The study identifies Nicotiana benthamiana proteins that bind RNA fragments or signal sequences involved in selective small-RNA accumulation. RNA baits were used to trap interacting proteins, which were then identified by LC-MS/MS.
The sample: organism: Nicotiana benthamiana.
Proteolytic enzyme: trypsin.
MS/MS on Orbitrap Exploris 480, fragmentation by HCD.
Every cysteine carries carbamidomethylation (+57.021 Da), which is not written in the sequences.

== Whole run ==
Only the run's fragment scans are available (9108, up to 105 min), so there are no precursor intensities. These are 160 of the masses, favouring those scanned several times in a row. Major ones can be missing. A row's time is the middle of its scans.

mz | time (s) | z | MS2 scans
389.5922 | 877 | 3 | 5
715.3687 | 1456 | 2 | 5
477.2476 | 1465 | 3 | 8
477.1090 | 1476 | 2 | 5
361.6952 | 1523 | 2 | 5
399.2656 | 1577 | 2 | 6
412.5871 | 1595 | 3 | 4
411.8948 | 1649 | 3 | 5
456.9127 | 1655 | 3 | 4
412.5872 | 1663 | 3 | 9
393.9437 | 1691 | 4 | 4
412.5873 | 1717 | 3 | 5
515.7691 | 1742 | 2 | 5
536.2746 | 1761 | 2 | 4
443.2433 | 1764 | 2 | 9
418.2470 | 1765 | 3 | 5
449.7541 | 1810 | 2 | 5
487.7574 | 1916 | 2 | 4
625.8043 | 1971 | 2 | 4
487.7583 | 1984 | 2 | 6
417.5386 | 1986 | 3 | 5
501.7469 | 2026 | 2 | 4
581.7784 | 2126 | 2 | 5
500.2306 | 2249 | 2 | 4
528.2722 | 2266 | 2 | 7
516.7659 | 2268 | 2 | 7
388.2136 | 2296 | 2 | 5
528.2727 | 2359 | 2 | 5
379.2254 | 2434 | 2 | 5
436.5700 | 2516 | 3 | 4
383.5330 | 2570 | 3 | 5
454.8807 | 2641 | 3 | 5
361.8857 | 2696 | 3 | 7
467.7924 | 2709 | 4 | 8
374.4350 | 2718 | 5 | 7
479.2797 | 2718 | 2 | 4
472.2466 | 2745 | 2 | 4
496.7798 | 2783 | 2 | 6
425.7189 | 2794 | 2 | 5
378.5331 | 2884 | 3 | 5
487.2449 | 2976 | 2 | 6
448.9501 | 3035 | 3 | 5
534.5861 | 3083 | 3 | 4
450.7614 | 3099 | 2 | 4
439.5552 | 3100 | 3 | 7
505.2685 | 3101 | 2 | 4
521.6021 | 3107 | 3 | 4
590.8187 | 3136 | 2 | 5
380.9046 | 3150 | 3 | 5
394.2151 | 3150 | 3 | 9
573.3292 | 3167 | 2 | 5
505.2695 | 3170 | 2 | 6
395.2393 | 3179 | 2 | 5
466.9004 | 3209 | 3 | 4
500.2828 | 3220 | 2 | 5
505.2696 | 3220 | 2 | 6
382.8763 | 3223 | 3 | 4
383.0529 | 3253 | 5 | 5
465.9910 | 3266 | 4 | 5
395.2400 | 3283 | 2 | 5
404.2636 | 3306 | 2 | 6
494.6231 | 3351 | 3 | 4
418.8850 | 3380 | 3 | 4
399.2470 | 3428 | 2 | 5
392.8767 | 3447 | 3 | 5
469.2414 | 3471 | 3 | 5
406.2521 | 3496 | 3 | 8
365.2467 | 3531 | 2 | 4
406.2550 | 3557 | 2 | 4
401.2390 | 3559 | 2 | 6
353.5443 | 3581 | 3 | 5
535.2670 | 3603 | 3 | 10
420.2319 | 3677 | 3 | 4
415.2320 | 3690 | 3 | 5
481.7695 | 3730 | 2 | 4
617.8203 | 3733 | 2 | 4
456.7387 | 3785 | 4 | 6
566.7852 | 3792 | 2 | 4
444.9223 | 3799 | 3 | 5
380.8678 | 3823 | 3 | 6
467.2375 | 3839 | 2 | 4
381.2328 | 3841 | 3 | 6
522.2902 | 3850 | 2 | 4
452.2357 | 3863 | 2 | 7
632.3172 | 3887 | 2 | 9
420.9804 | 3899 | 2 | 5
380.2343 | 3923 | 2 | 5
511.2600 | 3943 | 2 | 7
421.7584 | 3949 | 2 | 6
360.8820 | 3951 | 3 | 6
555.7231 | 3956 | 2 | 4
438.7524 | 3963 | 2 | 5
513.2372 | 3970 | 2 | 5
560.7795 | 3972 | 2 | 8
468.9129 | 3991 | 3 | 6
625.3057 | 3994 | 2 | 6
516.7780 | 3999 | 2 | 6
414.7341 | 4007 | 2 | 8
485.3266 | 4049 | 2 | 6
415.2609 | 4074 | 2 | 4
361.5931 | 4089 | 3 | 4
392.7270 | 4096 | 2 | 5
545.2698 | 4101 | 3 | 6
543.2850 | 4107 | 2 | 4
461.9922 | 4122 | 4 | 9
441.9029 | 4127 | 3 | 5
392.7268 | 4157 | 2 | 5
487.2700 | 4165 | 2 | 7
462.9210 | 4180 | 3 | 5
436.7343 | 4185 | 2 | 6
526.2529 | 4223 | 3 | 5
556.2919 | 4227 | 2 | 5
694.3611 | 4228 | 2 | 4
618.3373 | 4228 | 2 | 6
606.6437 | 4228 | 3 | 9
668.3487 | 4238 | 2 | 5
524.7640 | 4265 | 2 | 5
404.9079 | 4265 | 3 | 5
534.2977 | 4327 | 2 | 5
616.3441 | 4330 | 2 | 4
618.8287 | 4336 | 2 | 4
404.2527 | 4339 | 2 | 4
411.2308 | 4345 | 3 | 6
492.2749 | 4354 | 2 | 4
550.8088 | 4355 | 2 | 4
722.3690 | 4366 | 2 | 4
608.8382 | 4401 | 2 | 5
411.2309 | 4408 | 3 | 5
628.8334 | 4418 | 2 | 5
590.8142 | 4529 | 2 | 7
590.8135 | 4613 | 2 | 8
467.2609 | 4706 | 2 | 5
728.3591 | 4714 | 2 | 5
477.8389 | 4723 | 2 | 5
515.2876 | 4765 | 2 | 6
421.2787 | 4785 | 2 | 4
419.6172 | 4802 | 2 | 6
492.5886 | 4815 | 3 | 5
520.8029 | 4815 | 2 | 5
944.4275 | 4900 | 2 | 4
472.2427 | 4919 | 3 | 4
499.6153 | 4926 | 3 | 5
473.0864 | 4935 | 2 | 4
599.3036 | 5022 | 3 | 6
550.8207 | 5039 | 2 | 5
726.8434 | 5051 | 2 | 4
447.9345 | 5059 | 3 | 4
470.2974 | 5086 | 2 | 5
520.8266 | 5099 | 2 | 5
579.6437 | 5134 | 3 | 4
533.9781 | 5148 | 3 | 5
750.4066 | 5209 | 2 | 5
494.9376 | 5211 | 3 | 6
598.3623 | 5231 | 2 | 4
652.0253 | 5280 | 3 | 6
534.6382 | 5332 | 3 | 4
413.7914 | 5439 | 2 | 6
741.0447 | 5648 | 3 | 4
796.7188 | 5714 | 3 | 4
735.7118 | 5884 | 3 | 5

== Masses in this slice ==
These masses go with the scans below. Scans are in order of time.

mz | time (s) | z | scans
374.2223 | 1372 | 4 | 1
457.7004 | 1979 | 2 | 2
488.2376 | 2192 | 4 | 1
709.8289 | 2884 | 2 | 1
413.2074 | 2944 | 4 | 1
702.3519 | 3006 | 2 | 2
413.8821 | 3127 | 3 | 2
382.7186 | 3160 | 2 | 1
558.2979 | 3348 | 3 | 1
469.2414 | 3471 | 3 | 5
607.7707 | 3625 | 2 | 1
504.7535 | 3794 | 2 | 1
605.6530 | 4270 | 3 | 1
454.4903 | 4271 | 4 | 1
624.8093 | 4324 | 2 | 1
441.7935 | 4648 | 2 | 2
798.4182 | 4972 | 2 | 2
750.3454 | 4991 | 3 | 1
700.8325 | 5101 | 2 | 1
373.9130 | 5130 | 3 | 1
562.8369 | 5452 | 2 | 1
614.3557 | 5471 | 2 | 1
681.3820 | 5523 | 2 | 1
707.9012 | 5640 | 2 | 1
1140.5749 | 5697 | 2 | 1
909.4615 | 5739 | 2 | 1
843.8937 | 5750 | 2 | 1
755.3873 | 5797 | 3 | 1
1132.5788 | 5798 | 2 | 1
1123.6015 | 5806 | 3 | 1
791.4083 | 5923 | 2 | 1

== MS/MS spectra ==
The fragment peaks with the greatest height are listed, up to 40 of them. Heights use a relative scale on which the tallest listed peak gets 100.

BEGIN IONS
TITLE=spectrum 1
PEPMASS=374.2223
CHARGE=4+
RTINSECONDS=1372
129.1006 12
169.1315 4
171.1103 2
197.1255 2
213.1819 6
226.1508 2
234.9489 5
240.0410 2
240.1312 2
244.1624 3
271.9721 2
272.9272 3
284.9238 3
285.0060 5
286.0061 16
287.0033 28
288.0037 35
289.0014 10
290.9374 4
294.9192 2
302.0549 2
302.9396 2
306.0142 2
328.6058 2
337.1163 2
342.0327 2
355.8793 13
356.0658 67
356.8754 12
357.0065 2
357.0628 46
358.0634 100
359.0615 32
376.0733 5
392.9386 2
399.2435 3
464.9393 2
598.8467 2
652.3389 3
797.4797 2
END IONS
Fragment matches:
y2 +PK 244.1624
y7 797.4797
y7++ 399.2435
y11++ 598.8467
y13+++ +PV 464.9393
y1-H2O 129.1006
y2-H2O 226.1508
a2 171.1103
Interpretation: TPVAEKAPAEKKPK
Probability correct: 90%

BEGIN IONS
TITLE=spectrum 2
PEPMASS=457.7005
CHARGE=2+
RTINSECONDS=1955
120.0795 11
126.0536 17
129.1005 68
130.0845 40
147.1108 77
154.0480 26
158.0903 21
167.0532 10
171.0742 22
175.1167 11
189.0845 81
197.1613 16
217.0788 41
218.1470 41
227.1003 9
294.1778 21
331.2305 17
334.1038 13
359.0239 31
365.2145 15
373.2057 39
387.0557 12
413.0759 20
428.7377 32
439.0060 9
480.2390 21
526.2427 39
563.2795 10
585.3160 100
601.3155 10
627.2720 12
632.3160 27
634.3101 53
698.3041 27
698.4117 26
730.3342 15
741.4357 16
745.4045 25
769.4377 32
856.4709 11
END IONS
Fragment matches:
y1 +K 147.1108
y2 +F 294.1778
y3 +A 365.2145
y4 +D 480.2390
y5 +M(+15.99) 627.2720
y6 +A 698.3041
b2 +SE 217.0788
y1-H2O 129.1005
y1-NH3 130.0845
y6-CH4SO 634.3101
a2 189.0845
int(AM(+15.99)D) 334.1038
immonium F 120.0795
Interpretation: SEAM(+15.99)DAFK
Probability correct: 99%

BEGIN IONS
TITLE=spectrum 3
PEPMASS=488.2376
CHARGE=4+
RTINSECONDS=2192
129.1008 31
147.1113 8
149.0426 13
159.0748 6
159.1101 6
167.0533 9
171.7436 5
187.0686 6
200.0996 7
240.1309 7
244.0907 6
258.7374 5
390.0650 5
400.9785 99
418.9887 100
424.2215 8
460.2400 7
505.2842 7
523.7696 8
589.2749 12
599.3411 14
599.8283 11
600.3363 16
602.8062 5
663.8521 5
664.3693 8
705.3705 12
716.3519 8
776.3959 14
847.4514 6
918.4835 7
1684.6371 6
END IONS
Fragment matches:
y1 +K 147.1113
y4 +ETK 505.2842
y6 +AE 705.3705
y7 +A 776.3959
y8 +A 847.4514
y8++ 424.2215
y9 +A 918.4835
y11++ +GA 523.7696
b4 460.2400
b5 +E 589.2749
y1-H2O 129.1008
b2-H2O 240.1309
Interpretation: KETTEEGEGAAAAAEETKK
Probability correct: 90%

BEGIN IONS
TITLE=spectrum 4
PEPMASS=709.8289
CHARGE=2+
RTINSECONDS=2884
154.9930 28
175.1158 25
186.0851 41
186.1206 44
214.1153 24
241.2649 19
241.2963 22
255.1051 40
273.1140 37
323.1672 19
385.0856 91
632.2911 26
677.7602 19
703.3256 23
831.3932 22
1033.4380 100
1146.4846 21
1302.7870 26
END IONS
Fragment matches:
y1 +R 175.1158
y5 632.2911
y6 +A 703.3256
y7 +Q 831.3932
y9 +SD 1033.4380
b2 +AN 186.0851
b3 +S 273.1140
b3-H2O 255.1051
Interpretation: ANSISDQADINDR
Probability correct: 99%

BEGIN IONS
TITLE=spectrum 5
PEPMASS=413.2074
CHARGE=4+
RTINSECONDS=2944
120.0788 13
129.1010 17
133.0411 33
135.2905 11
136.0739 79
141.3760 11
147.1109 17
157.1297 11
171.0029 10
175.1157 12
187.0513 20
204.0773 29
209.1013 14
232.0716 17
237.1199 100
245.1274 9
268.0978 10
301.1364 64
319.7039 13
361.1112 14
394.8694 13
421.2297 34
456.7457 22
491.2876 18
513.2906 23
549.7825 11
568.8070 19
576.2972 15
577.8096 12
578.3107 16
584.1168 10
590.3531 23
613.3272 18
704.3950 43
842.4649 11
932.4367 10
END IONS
Fragment matches:
y1 +K 147.1109
y4 +STR 491.2876
y5 +V 590.3531
y6 +N 704.3950
y7++ +H 421.2297
y8++ +A 456.7457
y9++ +I 513.2906
y10++ +E 577.8096
y11++ +A 613.3272
y1-H2O 129.1010
y10-H2O++ 568.8070
a2 237.1199
int(CA-CO) 204.0773
int(AH) 209.1013
int(CA) 232.0716
int(CAE) 361.1112
immonium C(cam) 133.0411
immonium Y 136.0739
y10++ isotope 578.3107
Interpretation: TYCAEIAHNVSTRK
Probability correct: 99%

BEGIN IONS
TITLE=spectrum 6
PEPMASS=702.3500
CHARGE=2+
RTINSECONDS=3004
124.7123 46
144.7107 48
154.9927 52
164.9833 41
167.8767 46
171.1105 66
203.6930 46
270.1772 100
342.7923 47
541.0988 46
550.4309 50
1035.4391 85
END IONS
Fragment matches:
y11 1035.4391
b2 +GI 171.1105
b3 +V 270.1772
Interpretation: GIVVSCSAGNSGPAK
Probability correct: 60%

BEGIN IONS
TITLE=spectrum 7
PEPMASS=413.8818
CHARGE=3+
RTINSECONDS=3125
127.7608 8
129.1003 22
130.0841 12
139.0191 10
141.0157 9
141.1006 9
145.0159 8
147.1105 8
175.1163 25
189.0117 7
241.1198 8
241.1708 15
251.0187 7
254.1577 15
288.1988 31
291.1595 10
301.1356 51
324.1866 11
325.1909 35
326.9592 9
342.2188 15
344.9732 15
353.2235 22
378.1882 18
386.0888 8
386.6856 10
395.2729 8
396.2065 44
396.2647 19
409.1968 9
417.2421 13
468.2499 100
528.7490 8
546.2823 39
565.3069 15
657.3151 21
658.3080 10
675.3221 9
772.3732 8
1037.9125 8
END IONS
Fragment matches:
y1 +R 175.1163
y2 +L 288.1988
y3 +E 417.2421
y4 +E 546.2823
y5 +E 675.3221
y6 +P 772.3732
y6++ 386.6856
b2 +RP 254.1577
b3 +V 353.2235
b4 +D 468.2499
b5 +P 565.3069
y5-H2O 657.3151
Interpretation: RPVDPEEELR
Probability correct: 99%

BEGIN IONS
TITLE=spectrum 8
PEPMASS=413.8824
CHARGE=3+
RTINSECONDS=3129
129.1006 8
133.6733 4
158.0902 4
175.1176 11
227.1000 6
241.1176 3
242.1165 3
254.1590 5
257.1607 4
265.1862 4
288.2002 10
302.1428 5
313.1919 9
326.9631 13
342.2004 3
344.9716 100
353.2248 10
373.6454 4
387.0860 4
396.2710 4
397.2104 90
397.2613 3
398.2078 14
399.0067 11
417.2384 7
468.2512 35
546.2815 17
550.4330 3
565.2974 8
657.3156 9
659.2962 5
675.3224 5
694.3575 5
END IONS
The same precursor as scan 7 and at about the same time. Shared peaks include that scan's b3, b4, b5, y1, y2, y3, y4 and y5.
Fragment matches:
y1 +R 175.1176
y2 +L 288.2002
y3 +E 417.2384
y4 +E 546.2815
y5 +E 675.3224
b2 +RP 254.1590
b3 +V 353.2248
b4 +D 468.2512
b5 +P 565.2974
y1-NH3 158.0902
y5-H2O 657.3156
Interpretation: RPVDPEEELR
Probability correct: 99%

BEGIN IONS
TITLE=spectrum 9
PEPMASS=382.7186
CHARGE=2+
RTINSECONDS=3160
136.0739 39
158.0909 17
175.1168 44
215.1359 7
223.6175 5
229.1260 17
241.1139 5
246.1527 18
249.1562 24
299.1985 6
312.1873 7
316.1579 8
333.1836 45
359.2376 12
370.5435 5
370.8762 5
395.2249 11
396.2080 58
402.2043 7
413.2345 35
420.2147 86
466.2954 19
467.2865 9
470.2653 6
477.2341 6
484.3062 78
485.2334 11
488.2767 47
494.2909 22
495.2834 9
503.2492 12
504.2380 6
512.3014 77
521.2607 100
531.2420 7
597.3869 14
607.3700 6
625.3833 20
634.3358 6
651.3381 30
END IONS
Fragment matches: no ion series assigned
Interpretation: none found

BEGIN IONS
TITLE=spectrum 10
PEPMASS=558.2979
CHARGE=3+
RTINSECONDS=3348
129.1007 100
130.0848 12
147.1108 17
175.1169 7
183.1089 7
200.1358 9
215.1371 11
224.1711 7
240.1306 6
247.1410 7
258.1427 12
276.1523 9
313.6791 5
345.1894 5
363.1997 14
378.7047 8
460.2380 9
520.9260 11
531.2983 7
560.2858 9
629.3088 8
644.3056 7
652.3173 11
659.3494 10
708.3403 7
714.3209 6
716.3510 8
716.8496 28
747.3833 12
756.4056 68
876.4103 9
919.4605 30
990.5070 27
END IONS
Fragment matches: no ion series assigned
Interpretation: unknown

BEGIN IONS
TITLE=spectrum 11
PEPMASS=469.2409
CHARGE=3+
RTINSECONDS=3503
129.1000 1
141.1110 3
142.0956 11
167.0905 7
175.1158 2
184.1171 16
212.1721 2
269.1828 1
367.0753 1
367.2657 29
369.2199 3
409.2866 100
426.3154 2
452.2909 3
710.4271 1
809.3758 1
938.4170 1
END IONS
Fragment matches:
y1 +R 175.1158
y3 +PP 369.2199
b7 809.3758
b8 +E 938.4170
Interpretation: RSYSSLDEVPPR
Probability correct: 70%

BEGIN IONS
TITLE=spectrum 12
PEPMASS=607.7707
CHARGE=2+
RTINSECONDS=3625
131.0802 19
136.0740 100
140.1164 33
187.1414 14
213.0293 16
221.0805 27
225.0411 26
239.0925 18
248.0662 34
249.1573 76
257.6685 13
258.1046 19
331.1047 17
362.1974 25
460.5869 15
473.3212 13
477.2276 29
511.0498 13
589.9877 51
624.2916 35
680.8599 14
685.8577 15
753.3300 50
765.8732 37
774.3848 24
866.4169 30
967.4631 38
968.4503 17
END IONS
Fragment matches:
y4 362.1974
y5 +D 477.2276
y6 +F 624.2916
y7 +E 753.3300
y8 +L 866.4169
y9 +T 967.4631
b2 +SC 248.0662
b3-H2O 331.1047
Interpretation: SCTLEFDGASK
Probability correct: 99%

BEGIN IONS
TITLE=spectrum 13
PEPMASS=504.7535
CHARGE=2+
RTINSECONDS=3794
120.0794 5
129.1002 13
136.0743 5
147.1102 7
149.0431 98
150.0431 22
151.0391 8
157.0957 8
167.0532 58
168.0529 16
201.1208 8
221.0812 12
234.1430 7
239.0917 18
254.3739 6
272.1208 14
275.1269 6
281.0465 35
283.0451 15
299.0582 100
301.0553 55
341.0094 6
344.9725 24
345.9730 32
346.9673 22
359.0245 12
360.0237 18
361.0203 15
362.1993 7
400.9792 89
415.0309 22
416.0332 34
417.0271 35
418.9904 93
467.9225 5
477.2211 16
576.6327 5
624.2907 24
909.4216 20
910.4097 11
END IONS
Fragment matches:
y1 +K 147.1102
y2 +S 234.1430
y3 +Q 362.1993
y4 +D 477.2211
y5 +F 624.2907
y8 +GDI 909.4216
b2 +VG 157.0957
b3 +D 272.1208
a2 129.1002
immonium F 120.0794
Interpretation: VGDIFDQSK
Probability correct: 90%

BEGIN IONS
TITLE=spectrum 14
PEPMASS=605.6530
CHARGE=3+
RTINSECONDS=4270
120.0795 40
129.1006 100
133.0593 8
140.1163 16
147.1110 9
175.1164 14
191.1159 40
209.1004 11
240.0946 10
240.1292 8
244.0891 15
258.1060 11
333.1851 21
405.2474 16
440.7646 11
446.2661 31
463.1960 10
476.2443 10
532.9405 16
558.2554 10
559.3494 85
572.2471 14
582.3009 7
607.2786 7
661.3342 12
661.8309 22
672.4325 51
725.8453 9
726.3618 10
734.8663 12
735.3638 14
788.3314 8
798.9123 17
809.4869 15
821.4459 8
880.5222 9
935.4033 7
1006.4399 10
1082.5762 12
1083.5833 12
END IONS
Fragment matches:
y1 +R 175.1164
y3 +AS 333.1851
y4 +I 446.2661
y5 +L 559.3494
y6 +L 672.4325
y7 +H 809.4869
y7++ 405.2474
y8 +A 880.5222
y8++ 440.7646
y10 +SD 1082.5762
y13++ +EQE 734.8663
y14++ +K 798.9123
y14+++ 532.9405
b4 476.2443
b8 935.4033
b9 +A 1006.4399
b10++ +H 572.2471
y12-H2O++ 661.3342
y12-NH3++ 661.8309
y13-H2O++ 725.8453
y13-NH3++ 726.3618
a2 191.1159
int(AH) 209.1004
int(EQ-H2O) 240.0946
int(EQ) 258.1060
immonium F 120.0795
y13++ isotope 735.3638
y10 isotope 1083.5833
Interpretation: AFKEQESDAHLLIASR
Probability correct: 99%

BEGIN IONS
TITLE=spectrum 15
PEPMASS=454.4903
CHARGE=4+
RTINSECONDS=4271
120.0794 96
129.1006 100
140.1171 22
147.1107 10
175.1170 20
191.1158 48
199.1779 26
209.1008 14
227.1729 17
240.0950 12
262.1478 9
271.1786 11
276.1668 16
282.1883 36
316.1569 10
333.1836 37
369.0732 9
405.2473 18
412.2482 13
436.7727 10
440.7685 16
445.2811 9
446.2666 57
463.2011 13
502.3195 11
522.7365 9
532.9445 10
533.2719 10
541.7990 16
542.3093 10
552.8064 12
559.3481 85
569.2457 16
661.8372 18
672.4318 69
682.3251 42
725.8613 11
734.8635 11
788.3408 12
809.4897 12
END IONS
Same neutral mass as scan 14, in a different charge state and at about the same time. Recurring here: scan 14's y4, y5, y6, y7, y7++, y8++, y13++ and y14+++.
Fragment matches:
y1 +R 175.1170
y2 +S 262.1478
y3 +A 333.1836
y4 +I 446.2666
y5 +L 559.3481
y6 +L 672.4318
y7 +H 809.4897
y7++ 405.2473
y8++ +A 440.7685
y10++ +SD 541.7990
y13++ +EQE 734.8635
y14+++ +K 532.9445
y3-NH3 316.1569
y12-NH3++ 661.8372
y13-H2O++ 725.8613
a2 191.1158
int(LL-CO) 199.1779
int(AH) 209.1008
int(LL) 227.1729
int(FK) 276.1668
immonium F 120.0794
Interpretation: AFKEQESDAHLLIASR
Probability correct: 99%

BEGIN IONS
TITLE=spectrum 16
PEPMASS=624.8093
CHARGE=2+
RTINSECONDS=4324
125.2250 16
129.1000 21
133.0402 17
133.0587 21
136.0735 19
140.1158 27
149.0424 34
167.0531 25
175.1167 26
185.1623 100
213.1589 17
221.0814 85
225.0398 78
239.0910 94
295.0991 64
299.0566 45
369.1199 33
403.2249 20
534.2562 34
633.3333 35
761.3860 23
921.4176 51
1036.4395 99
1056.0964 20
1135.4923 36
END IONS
Fragment matches:
y1 +R 175.1167
y3 +LD 403.2249
y4 +M 534.2562
y5 +V 633.3333
y6 +Q 761.3860
y7 +C 921.4176
y8 +D 1036.4395
y9 +V 1135.4923
b2 +IV 213.1589
a2 185.1623
immonium C(cam) 133.0402
Interpretation: IVDCQVMLDR
Probability correct: 99%

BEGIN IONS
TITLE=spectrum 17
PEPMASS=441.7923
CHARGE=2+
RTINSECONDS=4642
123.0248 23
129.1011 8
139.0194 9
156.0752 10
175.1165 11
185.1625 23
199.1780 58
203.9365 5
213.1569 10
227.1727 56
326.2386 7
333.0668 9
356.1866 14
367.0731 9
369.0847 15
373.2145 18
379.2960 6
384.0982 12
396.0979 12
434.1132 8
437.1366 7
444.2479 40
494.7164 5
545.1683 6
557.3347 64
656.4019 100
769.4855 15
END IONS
Fragment matches:
y1 +R 175.1165
y3 +PT 373.2145
y4 +A 444.2479
y5 +L 557.3347
y6 +V 656.4019
y7 +L 769.4855
b2 +IL 227.1727
b3 +V 326.2386
y3-NH3 356.1866
a2 199.1780
int(LV-CO) 185.1625
int(LV) 213.1569
Interpretation: ILVLAPTR
Probability correct: 99%

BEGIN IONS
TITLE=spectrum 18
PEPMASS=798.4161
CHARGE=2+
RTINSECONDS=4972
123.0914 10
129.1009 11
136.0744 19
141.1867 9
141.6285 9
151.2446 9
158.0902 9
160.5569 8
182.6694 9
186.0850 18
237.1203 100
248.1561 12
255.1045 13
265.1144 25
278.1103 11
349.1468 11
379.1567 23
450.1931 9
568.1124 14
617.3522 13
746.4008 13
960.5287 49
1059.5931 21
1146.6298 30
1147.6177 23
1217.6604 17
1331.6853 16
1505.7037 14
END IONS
Fragment matches:
y2 +TK 248.1561
y5 +QQL 617.3522
y6 +E 746.4008
y8 +TL 960.5287
y9 +V 1059.5931
y10 +S 1146.6298
y11 +A 1217.6604
y12 +N 1331.6853
b2 +TY 265.1144
b3 +N 379.1567
b4 +A 450.1931
y1-H2O 129.1009
a2 237.1203
int(NA-CO) 158.0902
int(NA) 186.0850
int(YN) 278.1103
int(YNA) 349.1468
immonium Y 136.0744
Interpretation: TYNASVTLEQQLTK
Probability correct: 99%

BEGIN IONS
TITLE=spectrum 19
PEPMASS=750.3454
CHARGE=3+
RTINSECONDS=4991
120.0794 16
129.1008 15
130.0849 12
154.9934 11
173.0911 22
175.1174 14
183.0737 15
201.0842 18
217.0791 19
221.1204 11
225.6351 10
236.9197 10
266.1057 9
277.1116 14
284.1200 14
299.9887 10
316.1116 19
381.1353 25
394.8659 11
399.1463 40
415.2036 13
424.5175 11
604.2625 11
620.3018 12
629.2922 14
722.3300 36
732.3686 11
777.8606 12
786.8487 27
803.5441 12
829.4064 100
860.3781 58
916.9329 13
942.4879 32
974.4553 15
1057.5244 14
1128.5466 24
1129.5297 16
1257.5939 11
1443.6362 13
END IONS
Fragment matches:
y1 +R 175.1174
y5 604.2625
y6 +K 732.3686
y7 +P 829.4064
y7++ 415.2036
y8 +L 942.4879
y9 +D 1057.5244
y10 +A 1128.5466
y11 +E 1257.5939
y11++ 629.2922
y13 +GE 1443.6362
y13++ 722.3300
y14++ +E 786.8487
y15++ +F 860.3781
y16++ +I 916.9329
y17++ +D 974.4553
b2 +EA 201.0842
y11-H2O++ 620.3018
y14-H2O++ 777.8606
b2-H2O 183.0737
b3-H2O 284.1200
b4-H2O 399.1463
a2 173.0911
int(TD) 217.0791
int(EGE) 316.1116
immonium F 120.0794
Interpretation: EATDIFEGEEADLPKENGER
Probability correct: 99%

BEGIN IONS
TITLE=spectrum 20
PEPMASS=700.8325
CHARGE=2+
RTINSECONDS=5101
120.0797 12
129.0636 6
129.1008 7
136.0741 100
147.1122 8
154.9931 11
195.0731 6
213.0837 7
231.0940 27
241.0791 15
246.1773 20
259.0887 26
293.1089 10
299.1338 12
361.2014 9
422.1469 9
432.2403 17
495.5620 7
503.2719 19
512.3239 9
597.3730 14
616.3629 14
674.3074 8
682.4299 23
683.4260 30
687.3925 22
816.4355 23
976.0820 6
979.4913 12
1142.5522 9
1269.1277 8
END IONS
Fragment matches:
y1 +K 147.1122
y2 +V 246.1773
y3 +D 361.2014
y4 +A 432.2403
y5 +A 503.2719
y6 +I 616.3629
y7 +A 687.3925
y8 +E 816.4355
y9 +Y 979.4913
y10 +Y 1142.5522
b2 +EE 259.0887
b3 +Y 422.1469
y1-H2O 129.1008
b2-H2O 241.0791
a2 231.0940
int(EY) 293.1089
immonium Y 136.0741
Interpretation: EEYYEAIAADVK
Probability correct: 99%

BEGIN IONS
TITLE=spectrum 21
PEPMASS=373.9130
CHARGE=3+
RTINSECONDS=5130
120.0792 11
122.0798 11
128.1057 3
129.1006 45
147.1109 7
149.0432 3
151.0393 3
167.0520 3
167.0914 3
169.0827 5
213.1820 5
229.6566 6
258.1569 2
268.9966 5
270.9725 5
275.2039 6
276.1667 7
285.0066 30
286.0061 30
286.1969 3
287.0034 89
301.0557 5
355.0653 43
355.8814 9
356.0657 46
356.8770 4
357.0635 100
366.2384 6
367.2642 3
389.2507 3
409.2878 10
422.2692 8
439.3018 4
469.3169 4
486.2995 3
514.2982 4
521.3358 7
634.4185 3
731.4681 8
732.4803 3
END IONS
Fragment matches:
y1 +K 147.1109
y2 +K 275.2039
y3 +F 422.2692
y4 +V 521.3358
y5 +L 634.4185
y6 +P 731.4681
y6++ 366.2384
b3 +IKF 389.2507
b4 +P 486.2995
y1-H2O 129.1006
immonium F 120.0792
Interpretation: IKFPLVFKK
Probability correct: 90%

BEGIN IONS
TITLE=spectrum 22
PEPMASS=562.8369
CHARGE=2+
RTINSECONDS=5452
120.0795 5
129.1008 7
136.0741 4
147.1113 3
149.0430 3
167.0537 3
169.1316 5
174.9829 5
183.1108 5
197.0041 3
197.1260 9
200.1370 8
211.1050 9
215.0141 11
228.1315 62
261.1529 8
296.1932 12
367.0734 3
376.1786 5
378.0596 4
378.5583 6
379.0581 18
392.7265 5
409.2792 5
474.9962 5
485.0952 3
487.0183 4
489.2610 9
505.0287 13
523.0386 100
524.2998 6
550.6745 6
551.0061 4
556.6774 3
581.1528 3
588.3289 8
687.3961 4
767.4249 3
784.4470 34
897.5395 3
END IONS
Fragment matches:
y1 +K 147.1113
y2 +N 261.1529
y3 +D 376.1786
y4 +L 489.2610
y5 +V 588.3289
y6 +V 687.3961
y7 +P 784.4470
y7++ 392.7265
b2 +LN 228.1315
y1-H2O 129.1008
y7-NH3 767.4249
b2-NH3 211.1050
a2 200.1370
int(PVV) 296.1932
int(IPVV) 409.2792
int(PVVLD) 524.2998
Interpretation: LNIPVVLDNK
Probability correct: 99%

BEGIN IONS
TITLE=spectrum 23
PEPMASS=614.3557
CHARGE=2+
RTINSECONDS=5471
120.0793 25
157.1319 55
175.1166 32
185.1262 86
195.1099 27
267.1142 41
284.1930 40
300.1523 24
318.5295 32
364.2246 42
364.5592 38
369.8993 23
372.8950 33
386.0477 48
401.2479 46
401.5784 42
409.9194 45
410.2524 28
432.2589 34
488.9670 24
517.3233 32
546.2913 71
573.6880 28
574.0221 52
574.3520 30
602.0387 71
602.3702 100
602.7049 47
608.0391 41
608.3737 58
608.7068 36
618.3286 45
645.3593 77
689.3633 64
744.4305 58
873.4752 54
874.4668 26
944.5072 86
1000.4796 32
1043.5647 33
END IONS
Fragment matches:
y1 +R 175.1166
y5 546.2913
y6 +V 645.3593
y7 +V 744.4305
y8 +E 873.4752
y9 +A 944.5072
y10 +V 1043.5647
b2 +AL 185.1262
b3 +V 284.1930
a2 157.1319
int(VAE) 300.1523
Interpretation: ALVAEVVGNLSR
Probability correct: 99%

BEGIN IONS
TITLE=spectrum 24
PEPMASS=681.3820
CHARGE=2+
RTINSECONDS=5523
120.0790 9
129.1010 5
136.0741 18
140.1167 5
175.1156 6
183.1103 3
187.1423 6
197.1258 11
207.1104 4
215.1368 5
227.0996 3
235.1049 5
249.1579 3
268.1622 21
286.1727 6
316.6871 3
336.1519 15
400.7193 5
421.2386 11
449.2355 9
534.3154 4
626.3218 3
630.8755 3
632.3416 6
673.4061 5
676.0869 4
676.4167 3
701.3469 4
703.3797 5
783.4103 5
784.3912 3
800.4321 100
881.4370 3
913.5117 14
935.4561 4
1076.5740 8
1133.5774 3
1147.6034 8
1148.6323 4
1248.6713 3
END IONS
Fragment matches:
y1 +R 175.1156
y6 632.3416
y7 +A 703.3797
y8 +P 800.4321
y8++ 400.7193
y9 +L 913.5117
y10 +Y 1076.5740
y11 +A 1147.6034
y12 +T 1248.6713
b2 +IT 215.1368
b3 +A 286.1727
b4 +Y 449.2355
y8-NH3 783.4103
b2-H2O 197.1258
b3-H2O 268.1622
a2 187.1423
a4 421.2386
int(AY-CO) 207.1104
int(AY) 235.1049
int(TAY) 336.1519
immonium F 120.0790
immonium Y 136.0741
Interpretation: ITAYLPAGGPFVR
Probability correct: 99%

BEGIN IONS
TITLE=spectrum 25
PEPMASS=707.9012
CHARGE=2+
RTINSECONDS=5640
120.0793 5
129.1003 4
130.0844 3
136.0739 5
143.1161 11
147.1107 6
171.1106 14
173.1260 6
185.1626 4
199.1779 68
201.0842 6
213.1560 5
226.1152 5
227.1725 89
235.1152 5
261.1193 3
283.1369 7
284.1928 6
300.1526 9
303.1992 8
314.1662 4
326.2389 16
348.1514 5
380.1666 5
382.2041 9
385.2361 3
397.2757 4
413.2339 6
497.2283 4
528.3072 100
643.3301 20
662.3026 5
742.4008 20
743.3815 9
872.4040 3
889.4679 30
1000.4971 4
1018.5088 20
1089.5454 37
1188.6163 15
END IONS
Fragment matches:
y1 +K 147.1107
y3 +GV 303.1992
y5 +PQ 528.3072
y6 +D 643.3301
y7 +V 742.4008
y8 +F 889.4679
y9 +E 1018.5088
y10 +A 1089.5454
y11 +V 1188.6163
b2 +LL 227.1725
b3 +V 326.2389
b4 +A 397.2757
y1-H2O 129.1003
y1-NH3 130.0844
y9-H2O 1000.4971
a2 199.1779
int(VA-CO) 143.1161
int(VA) 171.1106
int(LV-CO) 185.1626
int(AE) 201.0842
int(LV) 213.1560
int(PQ) 226.1152
int(PQG) 283.1369
int(LVA) 284.1928
int(VAE) 300.1526
int(AEF) 348.1514
int(PQGV) 382.2041
int(LVAE) 413.2339
immonium F 120.0793
Interpretation: LLVAEFVDPQGVK
Probability correct: 99%

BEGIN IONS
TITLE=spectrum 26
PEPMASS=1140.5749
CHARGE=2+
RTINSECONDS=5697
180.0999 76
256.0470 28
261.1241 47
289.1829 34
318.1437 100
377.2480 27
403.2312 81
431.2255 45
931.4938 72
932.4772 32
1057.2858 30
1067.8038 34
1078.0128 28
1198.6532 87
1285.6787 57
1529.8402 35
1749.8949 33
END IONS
Fragment matches:
y3 +AAK 289.1829
y9 931.4938
y12 +PAV 1198.6532
y13 +S 1285.6787
b2 +IM(+15.99) 261.1241
b3 +G 318.1437
b4 +I 431.2255
a4 403.2312
Interpretation: IM(+15.99)GITGYQDSPAVTLADLEAAK
Probability correct: 90%

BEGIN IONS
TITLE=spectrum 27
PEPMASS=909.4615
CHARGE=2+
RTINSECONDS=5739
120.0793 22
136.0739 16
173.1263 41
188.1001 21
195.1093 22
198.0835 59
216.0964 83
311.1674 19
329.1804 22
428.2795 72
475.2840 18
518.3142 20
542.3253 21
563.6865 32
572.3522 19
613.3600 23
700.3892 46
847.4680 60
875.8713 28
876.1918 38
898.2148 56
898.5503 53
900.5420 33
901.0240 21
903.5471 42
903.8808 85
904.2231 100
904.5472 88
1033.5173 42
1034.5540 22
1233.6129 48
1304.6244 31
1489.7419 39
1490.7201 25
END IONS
Fragment matches:
y4 428.2795
y5 +N 542.3253
y6 +A 613.3600
y7 +S 700.3892
y8 +F 847.4680
y11 +EAW 1233.6129
y14 +GQA 1489.7419
b2 +NT 216.0964
b3 +I 329.1804
b2-H2O 198.0835
b3-H2O 311.1674
a2 188.1001
immonium F 120.0793
Interpretation: NTIGQAEAWFSANPLAK
Probability correct: 99%

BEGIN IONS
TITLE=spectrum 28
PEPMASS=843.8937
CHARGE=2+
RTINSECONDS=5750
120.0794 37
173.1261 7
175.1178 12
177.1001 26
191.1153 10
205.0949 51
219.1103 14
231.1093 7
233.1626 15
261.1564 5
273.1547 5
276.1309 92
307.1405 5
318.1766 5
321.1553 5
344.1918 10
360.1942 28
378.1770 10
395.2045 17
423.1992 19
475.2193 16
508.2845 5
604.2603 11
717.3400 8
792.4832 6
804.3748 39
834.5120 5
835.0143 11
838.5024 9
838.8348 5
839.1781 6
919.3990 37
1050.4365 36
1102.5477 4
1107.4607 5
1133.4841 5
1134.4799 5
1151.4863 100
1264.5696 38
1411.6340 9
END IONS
Fragment matches:
y1 +R 175.1178
y3 +AN 360.1942
y4 +D 475.2193
y5 +E 604.2603
y6 +L 717.3400
y7 +S 804.3748
y8 +D 919.3990
y9 +M 1050.4365
y10 +T 1151.4863
y11 +I 1264.5696
y12 +F 1411.6340
b2 +GF 205.0949
b3 +A 276.1309
b4 +F 423.1992
y10-H2O 1133.4841
a2 177.1001
a4 395.2045
int(FA-CO) 191.1153
int(FA) 219.1103
int(FI-CO) 233.1626
int(FI) 261.1564
immonium F 120.0794
y10-H2O isotope 1134.4799
Interpretation: GFAFITMDSLEDANR
Probability correct: 99%

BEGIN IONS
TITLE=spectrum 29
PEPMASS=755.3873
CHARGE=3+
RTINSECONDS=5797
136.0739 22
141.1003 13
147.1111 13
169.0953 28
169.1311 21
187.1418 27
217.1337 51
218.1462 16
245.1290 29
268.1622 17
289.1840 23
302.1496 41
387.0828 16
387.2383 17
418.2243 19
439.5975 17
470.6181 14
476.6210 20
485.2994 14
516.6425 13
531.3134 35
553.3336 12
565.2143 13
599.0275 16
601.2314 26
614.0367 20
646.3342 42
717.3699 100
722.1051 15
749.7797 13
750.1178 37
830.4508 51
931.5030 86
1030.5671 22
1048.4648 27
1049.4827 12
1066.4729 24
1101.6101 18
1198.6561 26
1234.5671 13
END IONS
Against scan 26, the neutral mass is about 16.00 Da lighter. Recurring here: scan 26's y3, y9 and y12. Shifted by that mass: scan 26's b2 to 245.1290, b3 to 302.1496.
Fragment matches:
y1 +K 147.1111
y2 +A 218.1462
y3 +A 289.1840
y4 +E 418.2243
y5 +L 531.3134
y6 +D 646.3342
y7 +A 717.3699
y8 +L 830.4508
y9 +T 931.5030
y10 +V 1030.5671
y11 +A 1101.6101
y12 +P 1198.6561
b2 +IM 245.1290
b3 +G 302.1496
b10 1066.4729
b12 +PA 1234.5671
b10-H2O 1048.4648
a2 217.1337
int(PA-CO) 141.1003
int(PA) 169.0953
int(PAV) 268.1622
immonium Y 136.0739
Interpretation: IMGITGYQDSPAVTLADLEAAK
Probability correct: 99%

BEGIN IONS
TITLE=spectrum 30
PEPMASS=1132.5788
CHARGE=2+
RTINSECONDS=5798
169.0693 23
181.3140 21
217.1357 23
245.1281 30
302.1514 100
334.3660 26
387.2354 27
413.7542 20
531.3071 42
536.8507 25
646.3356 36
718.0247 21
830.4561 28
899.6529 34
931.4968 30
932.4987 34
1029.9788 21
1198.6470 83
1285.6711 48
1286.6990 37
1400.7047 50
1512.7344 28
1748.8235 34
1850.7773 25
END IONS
Same neutral mass as scan 29, at another charge and at about the same time. Recurring here: scan 29's b2, b3, y5, y6, y8, y9 and y12.
Fragment matches:
y5 531.3071
y6 +D 646.3356
y8 +LA 830.4561
y9 +T 931.4968
y12 +PAV 1198.6470
y13 +S 1285.6711
y14 +D 1400.7047
y17 +GYQ 1748.8235
b2 +IM 245.1281
b3 +G 302.1514
a2 217.1357
y9 isotope 932.4987
Interpretation: IMGITGYQDSPAVTLADLEAAK
Probability correct: 90%

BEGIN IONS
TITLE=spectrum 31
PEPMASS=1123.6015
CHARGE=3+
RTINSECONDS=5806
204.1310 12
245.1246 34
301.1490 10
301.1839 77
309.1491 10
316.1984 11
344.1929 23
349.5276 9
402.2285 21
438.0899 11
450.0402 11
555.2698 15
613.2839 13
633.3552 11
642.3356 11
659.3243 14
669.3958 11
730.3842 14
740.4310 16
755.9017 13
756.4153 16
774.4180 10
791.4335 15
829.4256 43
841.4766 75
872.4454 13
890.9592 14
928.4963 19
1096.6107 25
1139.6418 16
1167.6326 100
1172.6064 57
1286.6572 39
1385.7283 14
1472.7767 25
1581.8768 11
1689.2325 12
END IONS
Fragment matches:
y2 +GK 204.1310
y3 +P 301.1839
y4 +T 402.2285
y6 +QE 659.3243
y8 +GL 829.4256
y9 +V 928.4963
y11 +PF 1172.6064
y12 +N 1286.6572
y13 +V 1385.7283
y14 +S 1472.7767
b7 669.3958
b8 +A 740.4310
b9 +T 841.4766
b12 +PAS 1096.6107
b13 +A 1167.6326
b16++ +PFV 755.9017
b17 +A 1581.8768
b17++ 791.4335
b19-NH3++ 890.9592
a13 1139.6418
int(PF) 245.1246
int(SVN) 301.1490
int(PFV) 344.1929
Interpretation: LRGGSVVATPASAPFVASEVSVNPFVGLQETPGK
Probability correct: 90%

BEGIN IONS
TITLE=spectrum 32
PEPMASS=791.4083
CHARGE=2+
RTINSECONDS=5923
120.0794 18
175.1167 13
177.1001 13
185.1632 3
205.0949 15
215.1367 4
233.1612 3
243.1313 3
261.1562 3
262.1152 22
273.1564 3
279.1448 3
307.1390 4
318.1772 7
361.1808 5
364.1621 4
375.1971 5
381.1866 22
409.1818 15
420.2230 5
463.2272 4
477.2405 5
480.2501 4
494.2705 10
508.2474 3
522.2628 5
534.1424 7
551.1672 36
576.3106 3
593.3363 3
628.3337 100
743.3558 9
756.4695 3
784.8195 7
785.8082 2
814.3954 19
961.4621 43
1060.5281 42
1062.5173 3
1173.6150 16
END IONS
Fragment matches:
y1 +R 175.1167
y3 +AD 361.1808
y6 +PAV 628.3337
y7 +D 743.3558
y8 +A 814.3954
y9 +F 961.4621
y10 +V 1060.5281
y11 +I 1173.6150
b2 +GF 205.0949
b3 +G 262.1152
b4 +F 409.1818
b5 +I 522.2628
a2 177.1001
a4 381.1866
a5 494.2705
int(FI-CO) 233.1612
int(FI) 261.1562
int(GFI) 318.1772
immonium F 120.0794
Interpretation: GFGFIVFADPAVADR
Probability correct: 99%

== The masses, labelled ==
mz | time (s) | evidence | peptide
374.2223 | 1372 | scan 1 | TPVAEKAPAEKKPK
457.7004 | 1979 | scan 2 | SEAM(+15.99)DAFK
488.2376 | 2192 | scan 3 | KETTEEGEGAAAAAEETKK
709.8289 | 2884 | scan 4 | ANSISDQADINDR
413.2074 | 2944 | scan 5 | TYCAEIAHNVSTRK
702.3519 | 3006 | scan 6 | GIVVSCSAGNSGPAK (uncertain)
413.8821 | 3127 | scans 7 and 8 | RPVDPEEELR
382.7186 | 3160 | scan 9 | unlabelled
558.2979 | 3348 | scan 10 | unlabelled
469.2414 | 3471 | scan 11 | RSYSSLDEVPPR (uncertain)
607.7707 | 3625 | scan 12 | SCTLEFDGASK
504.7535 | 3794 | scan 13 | VGDIFDQSK
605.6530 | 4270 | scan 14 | AFKEQESDAHLLIASR
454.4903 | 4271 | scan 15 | AFKEQESDAHLLIASR
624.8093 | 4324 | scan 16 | IVDCQVMLDR
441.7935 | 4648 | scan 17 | ILVLAPTR
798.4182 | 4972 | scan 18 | TYNASVTLEQQLTK
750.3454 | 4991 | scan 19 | EATDIFEGEEADLPKENGER
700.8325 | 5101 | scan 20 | EEYYEAIAADVK
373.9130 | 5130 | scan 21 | IKFPLVFKK
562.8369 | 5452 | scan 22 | LNIPVVLDNK
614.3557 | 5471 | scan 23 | ALVAEVVGNLSR
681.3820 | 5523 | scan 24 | ITAYLPAGGPFVR
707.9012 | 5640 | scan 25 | LLVAEFVDPQGVK
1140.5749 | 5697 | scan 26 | IM(+15.99)GITGYQDSPAVTLADLEAAK
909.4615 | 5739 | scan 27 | NTIGQAEAWFSANPLAK
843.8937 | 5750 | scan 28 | GFAFITMDSLEDANR
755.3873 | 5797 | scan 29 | IMGITGYQDSPAVTLADLEAAK
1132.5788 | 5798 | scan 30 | IMGITGYQDSPAVTLADLEAAK
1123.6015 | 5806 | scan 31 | LRGGSVVATPASAPFVASEVSVNPFVGLQETPGK
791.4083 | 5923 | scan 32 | GFGFIVFADPAVADR